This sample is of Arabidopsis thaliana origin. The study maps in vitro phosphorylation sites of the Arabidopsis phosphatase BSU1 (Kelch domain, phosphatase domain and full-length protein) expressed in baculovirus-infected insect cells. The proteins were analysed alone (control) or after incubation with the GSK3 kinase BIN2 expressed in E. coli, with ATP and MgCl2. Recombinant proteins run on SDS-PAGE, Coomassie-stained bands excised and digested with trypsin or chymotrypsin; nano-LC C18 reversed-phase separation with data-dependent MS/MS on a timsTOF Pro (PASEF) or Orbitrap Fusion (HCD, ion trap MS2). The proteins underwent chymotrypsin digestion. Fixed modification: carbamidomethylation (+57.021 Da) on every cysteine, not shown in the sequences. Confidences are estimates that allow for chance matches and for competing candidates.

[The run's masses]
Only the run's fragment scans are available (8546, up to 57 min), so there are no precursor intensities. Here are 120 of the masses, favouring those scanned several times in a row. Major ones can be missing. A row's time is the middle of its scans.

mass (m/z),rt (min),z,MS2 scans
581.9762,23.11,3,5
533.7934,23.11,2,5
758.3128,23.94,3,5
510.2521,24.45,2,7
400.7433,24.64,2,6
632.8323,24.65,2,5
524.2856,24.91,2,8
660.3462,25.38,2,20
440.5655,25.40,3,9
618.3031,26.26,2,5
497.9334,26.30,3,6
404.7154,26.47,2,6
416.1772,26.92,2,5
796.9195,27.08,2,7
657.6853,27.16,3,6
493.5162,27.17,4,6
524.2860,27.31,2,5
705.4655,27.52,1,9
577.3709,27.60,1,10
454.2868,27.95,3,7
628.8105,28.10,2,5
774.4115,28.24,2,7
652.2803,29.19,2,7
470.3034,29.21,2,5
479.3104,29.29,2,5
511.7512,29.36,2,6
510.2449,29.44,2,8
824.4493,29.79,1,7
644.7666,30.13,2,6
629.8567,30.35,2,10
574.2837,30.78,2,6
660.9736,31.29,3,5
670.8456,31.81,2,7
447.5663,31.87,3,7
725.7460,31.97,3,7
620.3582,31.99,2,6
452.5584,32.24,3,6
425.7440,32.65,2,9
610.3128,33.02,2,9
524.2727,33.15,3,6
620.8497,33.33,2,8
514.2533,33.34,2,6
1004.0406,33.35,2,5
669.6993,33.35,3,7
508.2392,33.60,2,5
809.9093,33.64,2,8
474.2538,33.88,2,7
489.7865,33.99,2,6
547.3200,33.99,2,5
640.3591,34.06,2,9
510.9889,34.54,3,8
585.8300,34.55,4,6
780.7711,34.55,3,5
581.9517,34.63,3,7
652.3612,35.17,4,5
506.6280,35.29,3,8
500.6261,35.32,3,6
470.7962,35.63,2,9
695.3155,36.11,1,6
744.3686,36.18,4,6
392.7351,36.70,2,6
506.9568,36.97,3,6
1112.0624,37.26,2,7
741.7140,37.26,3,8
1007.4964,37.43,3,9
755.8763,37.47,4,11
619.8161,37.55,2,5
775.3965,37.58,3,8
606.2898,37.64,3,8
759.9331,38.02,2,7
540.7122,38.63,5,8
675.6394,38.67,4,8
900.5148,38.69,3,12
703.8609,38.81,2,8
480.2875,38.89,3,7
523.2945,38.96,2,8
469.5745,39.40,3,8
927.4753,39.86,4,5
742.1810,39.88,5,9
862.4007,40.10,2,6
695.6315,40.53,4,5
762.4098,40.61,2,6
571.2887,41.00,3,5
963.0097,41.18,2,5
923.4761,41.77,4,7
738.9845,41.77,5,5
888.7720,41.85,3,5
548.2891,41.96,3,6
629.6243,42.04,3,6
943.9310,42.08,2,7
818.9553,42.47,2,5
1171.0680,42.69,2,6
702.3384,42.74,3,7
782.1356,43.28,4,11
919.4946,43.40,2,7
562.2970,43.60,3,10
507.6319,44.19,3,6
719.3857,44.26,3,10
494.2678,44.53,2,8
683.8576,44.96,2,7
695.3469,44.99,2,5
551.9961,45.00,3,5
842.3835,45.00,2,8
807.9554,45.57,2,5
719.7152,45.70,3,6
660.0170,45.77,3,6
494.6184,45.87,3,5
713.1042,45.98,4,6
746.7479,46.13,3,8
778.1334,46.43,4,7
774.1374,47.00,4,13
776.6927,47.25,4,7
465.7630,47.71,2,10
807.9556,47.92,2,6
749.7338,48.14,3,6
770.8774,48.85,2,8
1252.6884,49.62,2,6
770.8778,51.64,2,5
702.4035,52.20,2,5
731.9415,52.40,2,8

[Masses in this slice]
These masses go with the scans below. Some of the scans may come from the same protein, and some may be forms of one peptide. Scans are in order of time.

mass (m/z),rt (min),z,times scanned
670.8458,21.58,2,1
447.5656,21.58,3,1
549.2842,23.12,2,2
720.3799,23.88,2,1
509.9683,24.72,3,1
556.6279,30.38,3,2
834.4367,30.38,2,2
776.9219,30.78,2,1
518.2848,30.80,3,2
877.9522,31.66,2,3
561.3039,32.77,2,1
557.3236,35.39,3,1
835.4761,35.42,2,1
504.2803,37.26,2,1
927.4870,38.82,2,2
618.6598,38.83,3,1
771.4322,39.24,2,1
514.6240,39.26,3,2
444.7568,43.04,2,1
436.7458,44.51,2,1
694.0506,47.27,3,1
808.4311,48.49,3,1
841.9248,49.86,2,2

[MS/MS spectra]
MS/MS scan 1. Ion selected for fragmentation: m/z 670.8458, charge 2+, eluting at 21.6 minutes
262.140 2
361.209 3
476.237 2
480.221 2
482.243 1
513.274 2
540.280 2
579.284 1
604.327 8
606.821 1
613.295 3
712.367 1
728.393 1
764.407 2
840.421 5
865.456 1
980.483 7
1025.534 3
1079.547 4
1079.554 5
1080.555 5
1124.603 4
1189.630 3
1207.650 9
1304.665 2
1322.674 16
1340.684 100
Fragment matches: 262.140: y2 +KD, 361.209: y3 +V, 476.237: y4 +D, 613.295: y5 +H, 712.367: y6 +V, 840.421: y8 +GA, 1025.534: y10 +GK, 513.274: y10^2, 1124.603: y11 +V, 728.393: b8, 865.456: b9 +H, 980.483: b10 +D, 1079.547: b11 +V, 540.280: b11^2, 1207.650: b12 +K, 604.327: b12^2, 1189.630: b12-18, 1340.684: p, 1080.555: b11 M+1
ID: ESVGKGAVHDVKD (99%)

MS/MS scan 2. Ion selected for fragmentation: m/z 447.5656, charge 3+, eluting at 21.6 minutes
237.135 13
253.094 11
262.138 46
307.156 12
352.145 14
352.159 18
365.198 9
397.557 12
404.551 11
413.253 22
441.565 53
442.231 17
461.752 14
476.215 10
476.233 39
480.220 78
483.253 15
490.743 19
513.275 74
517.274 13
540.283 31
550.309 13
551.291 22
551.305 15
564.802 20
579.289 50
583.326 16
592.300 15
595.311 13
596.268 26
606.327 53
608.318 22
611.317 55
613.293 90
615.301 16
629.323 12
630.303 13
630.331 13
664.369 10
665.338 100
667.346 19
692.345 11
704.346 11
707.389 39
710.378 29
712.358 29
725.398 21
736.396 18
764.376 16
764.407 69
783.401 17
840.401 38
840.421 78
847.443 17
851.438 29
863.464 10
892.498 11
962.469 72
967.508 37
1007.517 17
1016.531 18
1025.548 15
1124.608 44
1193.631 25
The same neutral mass as scan 1, at another charge and at about the same time. The peaks in common include that scan's y2, y4, y5, y6, y8, y10, y10^2 and y11.
Fragment matches: 262.138: y2 +KD, 476.233: y4 +DV, 613.293: y5 +H, 307.156: y5^2, 712.358: y6 +V, 783.401: y7 +A, 840.421: y8 +G, 1025.548: y10 +GK, 513.275: y10^2, 1124.608: y11 +V, 606.327: y12^2 +S, 404.551: y12^3, 629.323: b7, 490.743: b10^2 +VHD, 540.283: b11^2 +V, 596.268: y5-17, 1007.517: y10-18, 1193.631: y12-18, 483.253: b5-18, 611.317: b7-18, 710.378: b8-18, 847.443: b9-18, 962.469: b10-18, 595.311: b12-18^2, 441.565: p-18^3, 237.135: internal VH, 253.094: internal HD, 352.159: internal VHD
ID: ESVGKGAVHDVKD (99%)

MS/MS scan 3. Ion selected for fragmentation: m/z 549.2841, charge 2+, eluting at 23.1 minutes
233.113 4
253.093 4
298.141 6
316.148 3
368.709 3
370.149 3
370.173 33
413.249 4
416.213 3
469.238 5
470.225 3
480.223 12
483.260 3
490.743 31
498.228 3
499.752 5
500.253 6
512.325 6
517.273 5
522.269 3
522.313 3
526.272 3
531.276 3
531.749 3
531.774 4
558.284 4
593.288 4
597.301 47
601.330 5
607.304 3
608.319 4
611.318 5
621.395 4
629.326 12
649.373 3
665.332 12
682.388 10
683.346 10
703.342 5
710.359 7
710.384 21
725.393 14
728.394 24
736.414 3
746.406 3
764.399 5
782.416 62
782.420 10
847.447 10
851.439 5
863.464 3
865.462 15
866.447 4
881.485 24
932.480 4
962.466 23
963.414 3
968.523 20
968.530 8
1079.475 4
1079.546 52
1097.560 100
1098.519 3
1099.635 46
Compared with scan 2, this peptide measures about 243.12 Da lighter. The peaks in common include scan 2's b7 and b10^2. Moved by the same mass: that scan's y4 to 233.113 (y2 here), y5 to 370.173 (y3 here), y6 to 469.238 (y4 here), y8 to 597.301 (y6 here), y10 to 782.416 (y8 here).
Fragment matches: 233.113: y2 +DV, 370.173: y3 +H, 469.238: y4 +V, 597.301: y6 +GA, 725.393: y7 +K, 782.416: y8 +G, 881.485: y9 +V, 968.523: y10 +S, 316.148: b3 +ESV, 558.284: b6 +GKG, 629.326: b7 +A, 728.394: b8 +V, 865.462: b9 +H, 490.743: b10^2 +D, 522.269: y5-18, 764.399: y8-18, 863.464: y9-18, 298.141: b3-18, 483.260: b5-18, 611.318: b7-18, 710.384: b8-18, 847.447: b9-18, 962.466: b10-18, 601.330: a7, 1097.560: p, 253.093: internal HD
ID: ESVGKGAVHDV (99%)

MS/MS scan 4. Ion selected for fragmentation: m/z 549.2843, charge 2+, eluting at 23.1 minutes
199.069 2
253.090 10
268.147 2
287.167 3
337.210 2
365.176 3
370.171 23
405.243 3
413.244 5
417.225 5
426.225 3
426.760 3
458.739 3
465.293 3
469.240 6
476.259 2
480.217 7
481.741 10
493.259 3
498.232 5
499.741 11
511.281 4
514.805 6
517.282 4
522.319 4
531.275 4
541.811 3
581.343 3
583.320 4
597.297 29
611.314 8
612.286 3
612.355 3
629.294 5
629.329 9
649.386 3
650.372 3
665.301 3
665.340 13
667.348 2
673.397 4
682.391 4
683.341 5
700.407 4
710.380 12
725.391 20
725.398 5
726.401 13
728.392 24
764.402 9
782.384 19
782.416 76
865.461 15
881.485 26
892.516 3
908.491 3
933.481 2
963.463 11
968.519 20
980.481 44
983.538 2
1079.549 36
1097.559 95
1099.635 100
The same precursor as scan 3 and at about the same time. Recurring here: that scan's b9, y3, y4, y6, y7, y8, y9 and y10.
Fragment matches: 370.171: y3 +HDV, 469.240: y4 +V, 597.297: y6 +GA, 725.391: y7 +K, 782.416: y8 +G, 881.485: y9 +V, 968.519: y10 +S, 629.329: b7, 728.392: b8 +V, 865.461: b9 +H, 980.481: b10 +D, 764.402: y8-18, 199.069: b2-18, 611.314: b7-18, 710.380: b8-18, 963.463: b10-17, 481.741: b10-18^2, 1097.559: p, 726.401: y7 M+1
ID: ESVGKGAVHDV (99%)

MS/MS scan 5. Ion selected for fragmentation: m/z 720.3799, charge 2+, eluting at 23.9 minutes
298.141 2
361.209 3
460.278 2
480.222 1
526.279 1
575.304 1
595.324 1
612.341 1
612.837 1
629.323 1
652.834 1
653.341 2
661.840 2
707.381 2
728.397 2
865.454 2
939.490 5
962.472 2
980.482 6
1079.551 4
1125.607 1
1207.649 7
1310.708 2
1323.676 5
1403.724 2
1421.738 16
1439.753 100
Against scan 1, this peptide measures about 99.07 Da heavier. Recurring here: scan 1's b8, b9, b10, b11 and b12. Shifted by that mass: that scan's y2 to 361.209 (y3 here), y3 to 460.278 (y4 here), y4 to 575.304 (y5 here), y8 to 939.490 (y9 here).
Fragment matches: 361.209: y3 +KDV, 460.278: y4 +V, 575.304: y5 +D, 939.490: y9, 612.341: y12^2 +VGK, 1310.708: y13 +S, 629.323: b7, 728.397: b8 +V, 865.454: b9 +H, 980.482: b10 +D, 1079.551: b11 +V, 1207.649: b12 +K, 661.840: b13^2 +D, 298.141: b3-18, 962.472: b10-18, 595.324: b12-18^2, 652.834: b13-18^2, 1439.753: p, 612.837: y12^2 M+1
ID: ESVGKGAVHDVKDV (99%)

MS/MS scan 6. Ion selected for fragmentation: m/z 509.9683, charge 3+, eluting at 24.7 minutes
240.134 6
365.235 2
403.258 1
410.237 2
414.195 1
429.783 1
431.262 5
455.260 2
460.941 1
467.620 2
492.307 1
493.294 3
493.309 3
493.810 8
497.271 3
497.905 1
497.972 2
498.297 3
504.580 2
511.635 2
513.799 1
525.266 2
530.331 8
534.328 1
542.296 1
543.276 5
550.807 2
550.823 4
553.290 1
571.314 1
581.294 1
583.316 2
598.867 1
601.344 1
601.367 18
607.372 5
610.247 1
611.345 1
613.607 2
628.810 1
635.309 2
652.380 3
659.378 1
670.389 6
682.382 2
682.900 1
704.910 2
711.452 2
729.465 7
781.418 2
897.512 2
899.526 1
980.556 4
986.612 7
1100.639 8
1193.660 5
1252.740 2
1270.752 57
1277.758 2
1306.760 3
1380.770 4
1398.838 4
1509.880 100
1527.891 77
Fragment matches: 431.262: y5, 530.331: y6 +V, 601.367: y7 +A, 729.465: y8 +K, 365.235: y8^2, 493.309: y11^2 +GAK, 1100.639: y12 +D, 550.823: y12^2, 607.372: y13^2 +L, 1270.752: y14 +G, 1398.838: y15 +K, 543.276: b5, 1252.740: y14-18, 240.134: b2-18, 410.237: b4-18, 525.266: b5-18, 781.418: b8-18, 455.260: b9-18^2, 980.556: b10-18, 1193.660: b13-18, 1306.760: b14-18, 682.382: b15-18^2, 1527.891: p
ID: EKGLDGAKKAVGGLGK (99%)

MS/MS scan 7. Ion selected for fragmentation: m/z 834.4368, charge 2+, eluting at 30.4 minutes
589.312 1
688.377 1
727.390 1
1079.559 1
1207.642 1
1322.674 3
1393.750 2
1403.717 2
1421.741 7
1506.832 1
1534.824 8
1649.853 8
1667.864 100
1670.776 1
Compared with scan 5, the neutral mass is about 228.11 Da heavier. Recurring here: that scan's b11 and b12. Shifted by that mass: that scan's y3 to 589.312 (y5 here).
Fragment matches: 589.312: y5, 1079.559: b11, 1207.642: b12 +K, 1322.674: b13 +D, 1421.741: b14 +V, 1534.824: b15 +L, 1403.717: b14-18, 1393.750: a14, 1506.832: a15, 1667.864: p
ID: ESVGKGAVHDVKDVLD (90%)

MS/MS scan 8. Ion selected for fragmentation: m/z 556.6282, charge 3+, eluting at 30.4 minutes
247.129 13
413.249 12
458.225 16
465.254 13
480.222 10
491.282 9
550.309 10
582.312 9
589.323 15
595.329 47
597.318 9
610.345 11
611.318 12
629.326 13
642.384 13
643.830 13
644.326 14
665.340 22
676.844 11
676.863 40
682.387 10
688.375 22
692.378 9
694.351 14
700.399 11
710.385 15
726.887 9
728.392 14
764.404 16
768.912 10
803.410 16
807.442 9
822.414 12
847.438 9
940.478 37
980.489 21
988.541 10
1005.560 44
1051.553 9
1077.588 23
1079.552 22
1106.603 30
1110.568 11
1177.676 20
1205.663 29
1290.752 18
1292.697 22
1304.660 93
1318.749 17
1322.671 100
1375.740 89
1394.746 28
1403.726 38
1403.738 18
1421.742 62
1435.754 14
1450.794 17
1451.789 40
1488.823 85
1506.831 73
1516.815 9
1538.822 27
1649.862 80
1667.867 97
Same neutral mass as scan 7, in a different charge state and at about the same time. Shared peaks include that scan's b11, b13, b14 and y5.
Fragment matches: 247.129: y2 +LD, 589.323: y5 +KDV, 803.410: y7 +DV, 940.478: y8 +H, 1110.568: y10 +AV, 676.863: y13^2 +GKG, 1451.789: y14 +V, 1538.822: y15 +S, 629.326: b7, 728.392: b8 +V, 980.489: b10 +HD, 1079.552: b11 +V, 1322.671: b13 +KD, 1421.742: b14 +V, 611.318: b7-18, 710.385: b8-18, 847.438: b9-18, 595.329: b12-18^2, 1304.660: b13-18, 1403.726: b14-18, 1516.815: b15-18, 700.399: a8, 1051.553: a11, 1667.867: p, 458.225: internal DVKD
ID: ESVGKGAVHDVKDVLD (99%)

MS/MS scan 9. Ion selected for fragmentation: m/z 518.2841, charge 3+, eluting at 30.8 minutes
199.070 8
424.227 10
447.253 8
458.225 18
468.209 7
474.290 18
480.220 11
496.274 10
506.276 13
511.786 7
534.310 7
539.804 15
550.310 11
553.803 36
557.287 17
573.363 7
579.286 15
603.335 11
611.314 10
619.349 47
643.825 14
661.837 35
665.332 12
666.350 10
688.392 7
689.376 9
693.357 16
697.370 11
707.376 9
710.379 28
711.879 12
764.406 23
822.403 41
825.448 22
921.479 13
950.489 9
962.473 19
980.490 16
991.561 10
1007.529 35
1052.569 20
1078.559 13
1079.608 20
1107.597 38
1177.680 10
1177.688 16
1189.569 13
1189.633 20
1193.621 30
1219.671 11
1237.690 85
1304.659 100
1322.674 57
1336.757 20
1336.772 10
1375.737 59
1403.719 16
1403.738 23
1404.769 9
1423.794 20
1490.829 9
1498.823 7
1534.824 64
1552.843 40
Relative to scan 5, the neutral mass is about 113.09 Da heavier. Recurring here: scan 5's b10 and b13^2. Shifted by that mass: scan 5's y3 to 474.290 (y4 here), y4 to 573.363 (y5 here), y5 to 688.392 (y6 here), y9 to 1052.569 (y10 here), y13 to 1423.794 (y14 here).
Fragment matches: 474.290: y4, 573.363: y5 +V, 688.392: y6 +D, 825.448: y7 +H, 1052.569: y10 +GAV, 1237.690: y12 +GK, 619.349: y12^2, 1336.757: y13 +V, 1423.794: y14 +S, 980.490: b10, 1322.674: b13 +VKD, 661.837: b13^2, 1219.671: y12-18, 199.070: b2-18, 611.314: b7-18, 710.379: b8-18, 424.227: b9-18^2, 962.473: b10-18, 1189.633: b12-18, 1304.659: b13-18, 1403.719: b14-18, 1552.843: p, 458.225: internal DVKD
ID: ESVGKGAVHDVKDVL (99%)

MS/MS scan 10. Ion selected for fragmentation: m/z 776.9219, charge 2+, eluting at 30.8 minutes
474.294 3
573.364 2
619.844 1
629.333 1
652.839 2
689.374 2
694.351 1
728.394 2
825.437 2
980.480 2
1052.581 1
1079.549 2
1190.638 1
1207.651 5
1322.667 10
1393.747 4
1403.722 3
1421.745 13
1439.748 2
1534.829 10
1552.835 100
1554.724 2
The same neutral mass as scan 9, at another charge and at about the same time. Shared peaks include that scan's b10, b13, y4, y5, y7 and y10.
Fragment matches: 474.294: y4, 573.364: y5 +V, 825.437: y7 +HD, 1052.581: y10 +GAV, 629.333: b7, 728.394: b8 +V, 980.480: b10 +HD, 1079.549: b11 +V, 1207.651: b12 +K, 1322.667: b13 +D, 1421.745: b14 +V, 1190.638: b12-17, 652.839: b13-18^2, 1403.722: b14-18, 1393.747: a14, 1552.835: p
ID: ESVGKGAVHDVKDVL (99%)

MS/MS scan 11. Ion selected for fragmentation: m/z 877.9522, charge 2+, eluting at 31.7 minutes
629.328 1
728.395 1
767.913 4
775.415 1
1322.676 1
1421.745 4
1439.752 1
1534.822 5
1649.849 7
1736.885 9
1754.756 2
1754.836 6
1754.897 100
Compared with scan 8, the neutral mass is about 87.03 Da heavier. The peaks in common include that scan's b7, b8, b13 and b14.
Fragment matches: 775.415: y7, 1439.752: y14, 629.328: b7, 728.395: b8 +V, 1322.676: b13, 1421.745: b14 +V, 1534.822: b15 +L, 767.913: b15^2, 1649.849: b16 +D, 1754.897: p
ID: ESVGKGAVHDVKDVLDS (99%)

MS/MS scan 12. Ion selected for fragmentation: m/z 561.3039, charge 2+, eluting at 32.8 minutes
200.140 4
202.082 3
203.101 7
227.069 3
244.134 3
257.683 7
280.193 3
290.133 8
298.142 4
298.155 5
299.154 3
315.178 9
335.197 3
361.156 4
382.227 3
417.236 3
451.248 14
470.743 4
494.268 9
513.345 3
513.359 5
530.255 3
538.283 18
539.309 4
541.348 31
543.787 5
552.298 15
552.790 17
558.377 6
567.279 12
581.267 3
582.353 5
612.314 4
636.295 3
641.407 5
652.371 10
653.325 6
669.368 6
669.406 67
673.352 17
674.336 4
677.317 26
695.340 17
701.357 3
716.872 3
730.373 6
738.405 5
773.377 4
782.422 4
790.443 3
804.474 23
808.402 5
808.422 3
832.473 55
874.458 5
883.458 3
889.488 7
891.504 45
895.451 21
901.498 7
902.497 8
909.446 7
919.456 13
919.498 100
Fragment matches: -
ID: unidentified

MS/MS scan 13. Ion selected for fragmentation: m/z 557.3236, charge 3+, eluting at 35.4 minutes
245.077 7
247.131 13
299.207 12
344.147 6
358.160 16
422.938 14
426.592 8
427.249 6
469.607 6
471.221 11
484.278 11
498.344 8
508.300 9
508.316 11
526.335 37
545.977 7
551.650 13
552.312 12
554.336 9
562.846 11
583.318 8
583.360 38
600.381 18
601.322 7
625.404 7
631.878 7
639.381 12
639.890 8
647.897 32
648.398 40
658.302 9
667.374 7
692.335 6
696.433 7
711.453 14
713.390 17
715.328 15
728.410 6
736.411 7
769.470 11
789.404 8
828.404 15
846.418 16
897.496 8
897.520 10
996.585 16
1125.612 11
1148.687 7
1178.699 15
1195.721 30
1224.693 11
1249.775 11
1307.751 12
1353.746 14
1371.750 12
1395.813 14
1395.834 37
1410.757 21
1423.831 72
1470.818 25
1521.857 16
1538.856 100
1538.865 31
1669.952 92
Fragment matches: 247.131: y2 +DL, 789.404: y7, 846.418: y8 +G, 1371.750: y14, 1470.818: y15 +V, 299.207: b3 +KAV, 526.335: b6 +GGL, 583.360: b7 +G, 711.453: b8 +K, 562.846: b12^2, 1195.721: b13 +A, 647.897: b14^2 +V, 1423.831: b15 +E, 1538.856: b16 +D, 358.160: y3-18, 828.404: y8-18, 1353.746: y14-18, 554.336: b12-17^2, 1178.699: b13-17, 639.381: b14-17^2, 498.344: a6, 1395.834: a15, 551.650: p-17^3, 1669.952: p, 245.077: internal ED, 344.147: internal VED, 648.398: b14^2 M+1
ID: KAVGGLGKLGKDAVEDL (99%)

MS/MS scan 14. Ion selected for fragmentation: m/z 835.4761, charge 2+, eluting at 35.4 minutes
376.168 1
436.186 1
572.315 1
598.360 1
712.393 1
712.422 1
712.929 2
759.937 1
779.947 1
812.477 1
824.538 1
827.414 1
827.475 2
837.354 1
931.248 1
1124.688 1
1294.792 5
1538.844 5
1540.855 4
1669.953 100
Fragment matches: 376.168: y3 +EDL, 824.538: b9, 1124.688: b12 +GKD, 598.360: b13^2 +A, 1294.792: b14 +V, 712.422: b15^2 +E, 1538.844: b16 +D, 1669.953: p, 712.929: b15^2 M+1
ID: KAVGGLGKLGKDAVEDL (90%)

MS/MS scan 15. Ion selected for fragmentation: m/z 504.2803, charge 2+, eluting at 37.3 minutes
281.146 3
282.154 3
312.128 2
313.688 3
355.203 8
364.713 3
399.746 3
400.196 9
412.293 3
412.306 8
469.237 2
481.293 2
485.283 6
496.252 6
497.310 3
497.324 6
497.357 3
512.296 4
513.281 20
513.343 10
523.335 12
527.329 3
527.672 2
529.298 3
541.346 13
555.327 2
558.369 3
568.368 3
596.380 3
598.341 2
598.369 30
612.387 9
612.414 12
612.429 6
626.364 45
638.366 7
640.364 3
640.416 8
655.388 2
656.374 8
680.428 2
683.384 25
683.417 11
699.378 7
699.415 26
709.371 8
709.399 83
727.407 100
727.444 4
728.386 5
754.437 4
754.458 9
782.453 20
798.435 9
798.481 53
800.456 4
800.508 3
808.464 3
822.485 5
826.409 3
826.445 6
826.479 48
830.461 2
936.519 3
Fragment matches: 281.146: y2 +VY, 400.196: b3 +NER, 513.281: b4 +L, 626.364: b5 +I, 313.688: b5^2, 727.407: b6 +T, 826.479: b7 +V, 496.252: b4-17, 709.399: b6-18, 355.203: b6-18^2, 808.464: b7-18, 485.283: a4, 598.369: a5, 699.415: a6, 798.481: a7
ID: NERLITVY (99%)

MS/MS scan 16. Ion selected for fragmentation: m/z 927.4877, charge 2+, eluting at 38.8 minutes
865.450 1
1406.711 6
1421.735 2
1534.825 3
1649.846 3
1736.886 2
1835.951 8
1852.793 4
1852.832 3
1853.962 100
Compared with scan 11, the neutral mass is about 99.07 Da heavier. Shared peaks include scan 11's b14, b15 and b16.
Fragment matches: 865.450: b9, 1421.735: b14, 1534.825: b15 +L, 1649.846: b16 +D, 1736.886: b17 +S, 1853.962: p
ID: ESVGKGAVHDVKDVLDSV (90%)

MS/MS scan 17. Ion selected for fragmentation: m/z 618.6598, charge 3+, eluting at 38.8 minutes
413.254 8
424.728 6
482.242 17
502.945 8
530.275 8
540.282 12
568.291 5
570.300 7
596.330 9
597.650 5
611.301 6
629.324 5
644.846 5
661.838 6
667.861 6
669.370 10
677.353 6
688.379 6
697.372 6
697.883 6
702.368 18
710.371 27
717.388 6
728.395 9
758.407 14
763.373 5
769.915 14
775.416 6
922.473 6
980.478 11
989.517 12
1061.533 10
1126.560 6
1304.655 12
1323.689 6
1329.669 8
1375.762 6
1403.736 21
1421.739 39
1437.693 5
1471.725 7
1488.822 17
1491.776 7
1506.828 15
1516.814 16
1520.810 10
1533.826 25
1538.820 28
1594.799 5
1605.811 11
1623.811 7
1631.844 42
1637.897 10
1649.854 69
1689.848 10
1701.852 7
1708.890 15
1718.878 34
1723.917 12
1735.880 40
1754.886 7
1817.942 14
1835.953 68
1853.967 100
Compared with scan 11, the neutral mass is about 99.07 Da heavier. Shared peaks include that scan's b7, b8, b14 and b16. Shifted by that mass: that scan's y14 to 1538.820 (y15 here).
Fragment matches: 775.416: y7, 989.517: y9 +DV, 1126.560: y10 +H, 677.353: y13^2 +GAV, 1538.820: y15 +GK, 769.915: y15^2, 1637.897: y16 +V, 629.324: b7, 728.395: b8 +V, 980.478: b10 +HD, 540.282: b11^2 +V, 661.838: b13^2 +KD, 1421.739: b14 +V, 1649.854: b16 +LD, 1520.810: y15-18, 1061.533: b11-18, 1304.655: b13-18, 1403.736: b14-18, 702.368: b14-18^2, 1516.814: b15-18, 1631.844: b16-18, 1718.878: b17-18, 1853.967: p
ID: ESVGKGAVHDVKDVLDSV (99%)

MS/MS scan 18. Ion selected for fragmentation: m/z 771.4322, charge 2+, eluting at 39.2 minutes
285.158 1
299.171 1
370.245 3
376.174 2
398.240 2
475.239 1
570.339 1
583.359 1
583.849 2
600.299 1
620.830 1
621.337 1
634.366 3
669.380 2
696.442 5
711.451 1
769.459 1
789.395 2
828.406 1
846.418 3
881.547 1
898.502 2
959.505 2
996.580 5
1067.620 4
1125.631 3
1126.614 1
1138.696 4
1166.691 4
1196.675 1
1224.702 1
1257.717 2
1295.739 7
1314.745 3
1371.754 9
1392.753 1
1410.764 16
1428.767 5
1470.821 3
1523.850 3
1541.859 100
Compared with scan 14, the neutral mass is about 128.09 Da lighter. Recurring here: scan 14's y3. Shifted by that mass: scan 14's b9 to 696.442 (b8 here), b12 to 996.580 (b11 here), b14 to 1166.691 (b13 here), b16 to 1410.764 (b15 here).
Fragment matches: 376.174: y3 +EDL, 475.239: y4 +V, 789.395: y7 +KDA, 846.418: y8 +G, 959.505: y9 +L, 1257.717: y12 +LGK, 1314.745: y13 +G, 1371.754: y14 +G, 1470.821: y15 +V, 285.158: b4, 398.240: b5 +L, 583.359: b7 +GK, 696.442: b8 +L, 881.547: b10 +GK, 996.580: b11 +D, 1067.620: b12 +A, 1166.691: b13 +V, 583.849: b13^2, 1295.739: b14 +E, 1410.764: b15 +D, 828.406: y8-18, 1126.614: y11-18, 1392.753: b15-18, 370.245: a5, 1138.696: a13, 1541.859: p
ID: AVGGLGKLGKDAVEDL (99%)

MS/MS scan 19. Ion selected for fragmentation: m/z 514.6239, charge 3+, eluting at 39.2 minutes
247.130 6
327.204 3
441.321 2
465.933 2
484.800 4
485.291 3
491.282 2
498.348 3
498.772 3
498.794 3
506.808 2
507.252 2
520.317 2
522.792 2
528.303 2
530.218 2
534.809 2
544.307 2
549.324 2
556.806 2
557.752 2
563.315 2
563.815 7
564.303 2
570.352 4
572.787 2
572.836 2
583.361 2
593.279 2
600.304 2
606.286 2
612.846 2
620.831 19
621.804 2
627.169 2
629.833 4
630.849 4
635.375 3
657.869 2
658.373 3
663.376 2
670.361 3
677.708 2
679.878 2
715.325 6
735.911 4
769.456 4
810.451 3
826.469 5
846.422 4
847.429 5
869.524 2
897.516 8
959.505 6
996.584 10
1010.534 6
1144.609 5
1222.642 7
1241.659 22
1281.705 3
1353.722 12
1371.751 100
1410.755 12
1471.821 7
The same neutral mass as scan 18, at another charge and at about the same time. Recurring here: that scan's b7, b11, b15, y8, y9 and y14.
Fragment matches: 247.130: y2 +DL, 846.422: y8, 959.505: y9 +L, 544.307: y10^2 +K, 1144.609: y11 +G, 657.869: y13^2 +GL, 1371.751: y14 +G, 735.911: y15^2 +V, 583.361: b7, 996.584: b11, 498.794: b11^2, 1410.755: b15, 563.815: y11-18^2, 564.303: y11-17^2, 1353.722: y14-18, 327.204: internal VGGL
ID: AVGGLGKLGKDAVEDL (99%)

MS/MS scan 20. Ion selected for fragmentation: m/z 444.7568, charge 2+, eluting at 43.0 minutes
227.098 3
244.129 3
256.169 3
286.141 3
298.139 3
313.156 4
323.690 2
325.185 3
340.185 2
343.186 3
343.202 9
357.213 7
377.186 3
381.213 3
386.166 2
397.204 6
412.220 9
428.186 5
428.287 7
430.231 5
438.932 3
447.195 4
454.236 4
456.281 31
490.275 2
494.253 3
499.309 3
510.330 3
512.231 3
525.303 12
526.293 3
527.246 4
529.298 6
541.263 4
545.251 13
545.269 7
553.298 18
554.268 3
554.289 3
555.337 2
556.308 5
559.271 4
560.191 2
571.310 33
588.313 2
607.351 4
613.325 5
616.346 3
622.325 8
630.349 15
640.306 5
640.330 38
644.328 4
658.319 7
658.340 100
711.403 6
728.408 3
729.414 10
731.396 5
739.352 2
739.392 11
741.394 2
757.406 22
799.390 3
Fragment matches: 244.129: b2 +KD, 343.202: b3 +V, 456.281: b4 +L, 571.310: b5 +D, 658.340: b6 +S, 757.406: b7 +V, 325.185: b3-18, 553.298: b5-18, 554.289: b5-17, 640.330: b6-18, 739.392: b7-18, 428.287: a4, 630.349: a6, 729.414: a7
ID: KDVLDSVL (99%)

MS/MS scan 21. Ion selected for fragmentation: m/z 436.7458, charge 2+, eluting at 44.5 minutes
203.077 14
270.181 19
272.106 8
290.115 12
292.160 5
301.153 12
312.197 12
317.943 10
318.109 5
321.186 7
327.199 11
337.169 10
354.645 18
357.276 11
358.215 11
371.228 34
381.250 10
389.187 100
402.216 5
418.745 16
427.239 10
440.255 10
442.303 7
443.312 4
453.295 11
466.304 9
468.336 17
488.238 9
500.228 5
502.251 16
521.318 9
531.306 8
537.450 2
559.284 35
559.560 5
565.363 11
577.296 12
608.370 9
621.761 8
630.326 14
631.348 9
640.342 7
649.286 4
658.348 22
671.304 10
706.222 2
Fragment matches: -
ID: unknown

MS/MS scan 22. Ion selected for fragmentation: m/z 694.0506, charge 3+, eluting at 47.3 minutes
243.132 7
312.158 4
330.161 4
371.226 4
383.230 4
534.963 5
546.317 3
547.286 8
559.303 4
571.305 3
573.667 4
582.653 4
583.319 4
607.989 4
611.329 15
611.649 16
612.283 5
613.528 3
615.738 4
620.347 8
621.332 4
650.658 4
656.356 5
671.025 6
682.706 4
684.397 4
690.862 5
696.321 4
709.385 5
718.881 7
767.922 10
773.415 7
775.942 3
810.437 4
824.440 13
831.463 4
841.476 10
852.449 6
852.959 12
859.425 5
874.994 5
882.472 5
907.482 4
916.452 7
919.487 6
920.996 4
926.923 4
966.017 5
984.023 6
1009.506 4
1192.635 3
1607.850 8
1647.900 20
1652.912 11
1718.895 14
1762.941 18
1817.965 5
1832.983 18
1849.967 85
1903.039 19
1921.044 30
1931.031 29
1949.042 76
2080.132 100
Against scan 20, the neutral mass is about 1191.63 Da heavier. Moved by the same mass: scan 20's b4 to 1647.900 (b16 here), b5 to 1762.941 (b17 here), b6 to 1849.967 (b18 here), b7 to 1949.042 (b19 here).
Fragment matches: 546.317: y5, 919.487: y18^2, 984.023: y19^2 +E, 656.356: y19^3, 243.132: b2 +LE, 330.161: b3 +S, 841.476: b9, 547.286: b11^2 +HD, 1192.635: b12 +V, 767.922: b15^2 +KDV, 1647.900: b16 +L, 1762.941: b17 +D, 1849.967: b18 +S, 1949.042: b19 +V, 611.329: y11-18^2, 312.158: b3-18, 824.440: b9-17, 709.385: b14-18^2, 1931.031: b19-18, 966.017: b19-18^2, 1921.044: a19, 2080.132: p
ID: LESVGKGAVHDVKDVLDSVL (99%)

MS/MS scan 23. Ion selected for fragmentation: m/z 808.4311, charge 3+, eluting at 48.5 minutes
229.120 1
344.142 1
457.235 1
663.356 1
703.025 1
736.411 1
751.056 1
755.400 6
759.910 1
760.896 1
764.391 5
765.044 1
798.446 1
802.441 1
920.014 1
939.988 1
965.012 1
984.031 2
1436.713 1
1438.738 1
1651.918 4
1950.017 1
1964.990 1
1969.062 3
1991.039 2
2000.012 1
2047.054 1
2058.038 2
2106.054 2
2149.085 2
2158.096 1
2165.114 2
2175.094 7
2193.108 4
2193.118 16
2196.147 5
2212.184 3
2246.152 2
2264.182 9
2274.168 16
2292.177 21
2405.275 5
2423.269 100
Relative to scan 22, the neutral mass is about 343.14 Da heavier. Recurring here: that scan's y19^2. Shifted by that mass: that scan's b16 to 1991.039 (b19 here), b17 to 2106.054 (b20 here), b18 to 2193.108 (b21 here), b19 to 2292.177 (b22 here).
Fragment matches: 1651.918: y16, 984.031: y19^2 +ESV, 229.120: b2 +VE, 344.142: b3 +D, 457.235: b4 +L, 1436.713: b14, 1991.039: b19, 2106.054: b20 +D, 2193.108: b21 +S, 2292.177: b22 +V, 1950.017: y19-17, 2175.094: b21-18, 2274.168: b22-18, 2165.114: a21, 2264.182: a22, 2423.269: p
ID: VEDLESVGKGAVHDVKDVLDSVL (90%)

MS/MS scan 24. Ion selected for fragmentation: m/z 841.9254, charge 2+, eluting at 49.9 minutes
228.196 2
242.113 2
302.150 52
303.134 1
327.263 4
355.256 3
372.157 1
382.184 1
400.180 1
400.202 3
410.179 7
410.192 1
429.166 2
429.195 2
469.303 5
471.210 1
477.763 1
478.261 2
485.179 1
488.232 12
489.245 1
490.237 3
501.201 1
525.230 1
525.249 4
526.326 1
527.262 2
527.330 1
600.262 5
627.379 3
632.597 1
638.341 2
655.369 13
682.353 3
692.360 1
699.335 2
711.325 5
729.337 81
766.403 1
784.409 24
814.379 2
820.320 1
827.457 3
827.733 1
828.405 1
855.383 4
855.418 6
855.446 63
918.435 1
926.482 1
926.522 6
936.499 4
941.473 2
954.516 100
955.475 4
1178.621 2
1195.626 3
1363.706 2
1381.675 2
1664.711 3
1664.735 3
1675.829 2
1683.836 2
Fragment matches: 302.150: y2 +PW, 488.232: y3 +W, 729.337: y6 +PGS, 828.405: y7 +V, 784.409: b7, 855.418: b8 +A, 954.516: b9 +V, 477.763: b9^2, 1195.626: b12 +PGS, 1381.675: b13 +W, 711.325: y6-18, 936.499: b9-18, 682.353: b13-18^2, 242.113: internal PGS, 525.249: internal PGSWP
ID: RIVNGEDAVPGSWPW (90%)

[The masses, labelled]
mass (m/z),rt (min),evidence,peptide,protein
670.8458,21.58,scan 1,ESVGKGAVHDVKD,"DCD of Homo sapiens, a contaminant"
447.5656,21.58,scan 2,ESVGKGAVHDVKD,"DCD of Homo sapiens, a contaminant"
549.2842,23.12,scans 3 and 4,ESVGKGAVHDV,"DCD of Homo sapiens, a contaminant"
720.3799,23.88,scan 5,ESVGKGAVHDVKDV,"DCD of Homo sapiens, a contaminant"
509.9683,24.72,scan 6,EKGLDGAKKAVGGLGK,"DCD of Homo sapiens, a contaminant"
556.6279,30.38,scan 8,ESVGKGAVHDVKDVLD,"DCD of Homo sapiens, a contaminant"
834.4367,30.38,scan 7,ESVGKGAVHDVKDVLD,"DCD of Homo sapiens, a contaminant"
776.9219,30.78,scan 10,ESVGKGAVHDVKDVL,"DCD of Homo sapiens, a contaminant"
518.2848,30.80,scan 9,ESVGKGAVHDVKDVL,"DCD of Homo sapiens, a contaminant"
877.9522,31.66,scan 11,ESVGKGAVHDVKDVLDS,"DCD of Homo sapiens, a contaminant"
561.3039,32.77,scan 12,unknown,-
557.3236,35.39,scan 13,KAVGGLGKLGKDAVEDL,"DCD of Homo sapiens, a contaminant"
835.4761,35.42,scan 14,KAVGGLGKLGKDAVEDL,"DCD of Homo sapiens, a contaminant"
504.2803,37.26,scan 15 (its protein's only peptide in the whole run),NERLITVY,Uncharacterized protein At2g14770 (O80975) (rests on one peptide)
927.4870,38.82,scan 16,ESVGKGAVHDVKDVLDSV,"DCD of Homo sapiens, a contaminant"
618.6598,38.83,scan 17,ESVGKGAVHDVKDVLDSV,"DCD of Homo sapiens, a contaminant"
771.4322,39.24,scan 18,AVGGLGKLGKDAVEDL,"DCD of Homo sapiens, a contaminant"
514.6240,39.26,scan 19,AVGGLGKLGKDAVEDL,"DCD of Homo sapiens, a contaminant"
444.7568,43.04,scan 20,KDVLDSVL,"DCD of Homo sapiens, a contaminant"
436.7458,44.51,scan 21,unknown,-
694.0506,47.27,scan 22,LESVGKGAVHDVKDVLDSVL,"DCD of Homo sapiens, a contaminant"
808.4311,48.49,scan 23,VEDLESVGKGAVHDVKDVLDSVL,"DCD of Homo sapiens, a contaminant"
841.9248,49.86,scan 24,RIVNGEDAVPGSWPW,"Chymotrypsinogen B (P00767) of Bos taurus, a contaminant"

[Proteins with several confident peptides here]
- Scans 1, 2, 3, 4, 5, 6, 7, 8, 9, 10, 11, 13, 14, 16, 17, 18, 19, 20, 22 and 23: 13 peptides of Dermcidin (DCD, P81605, Homo sapiens), a common contaminant. These scans cover residues 67-110 of its 110 residues.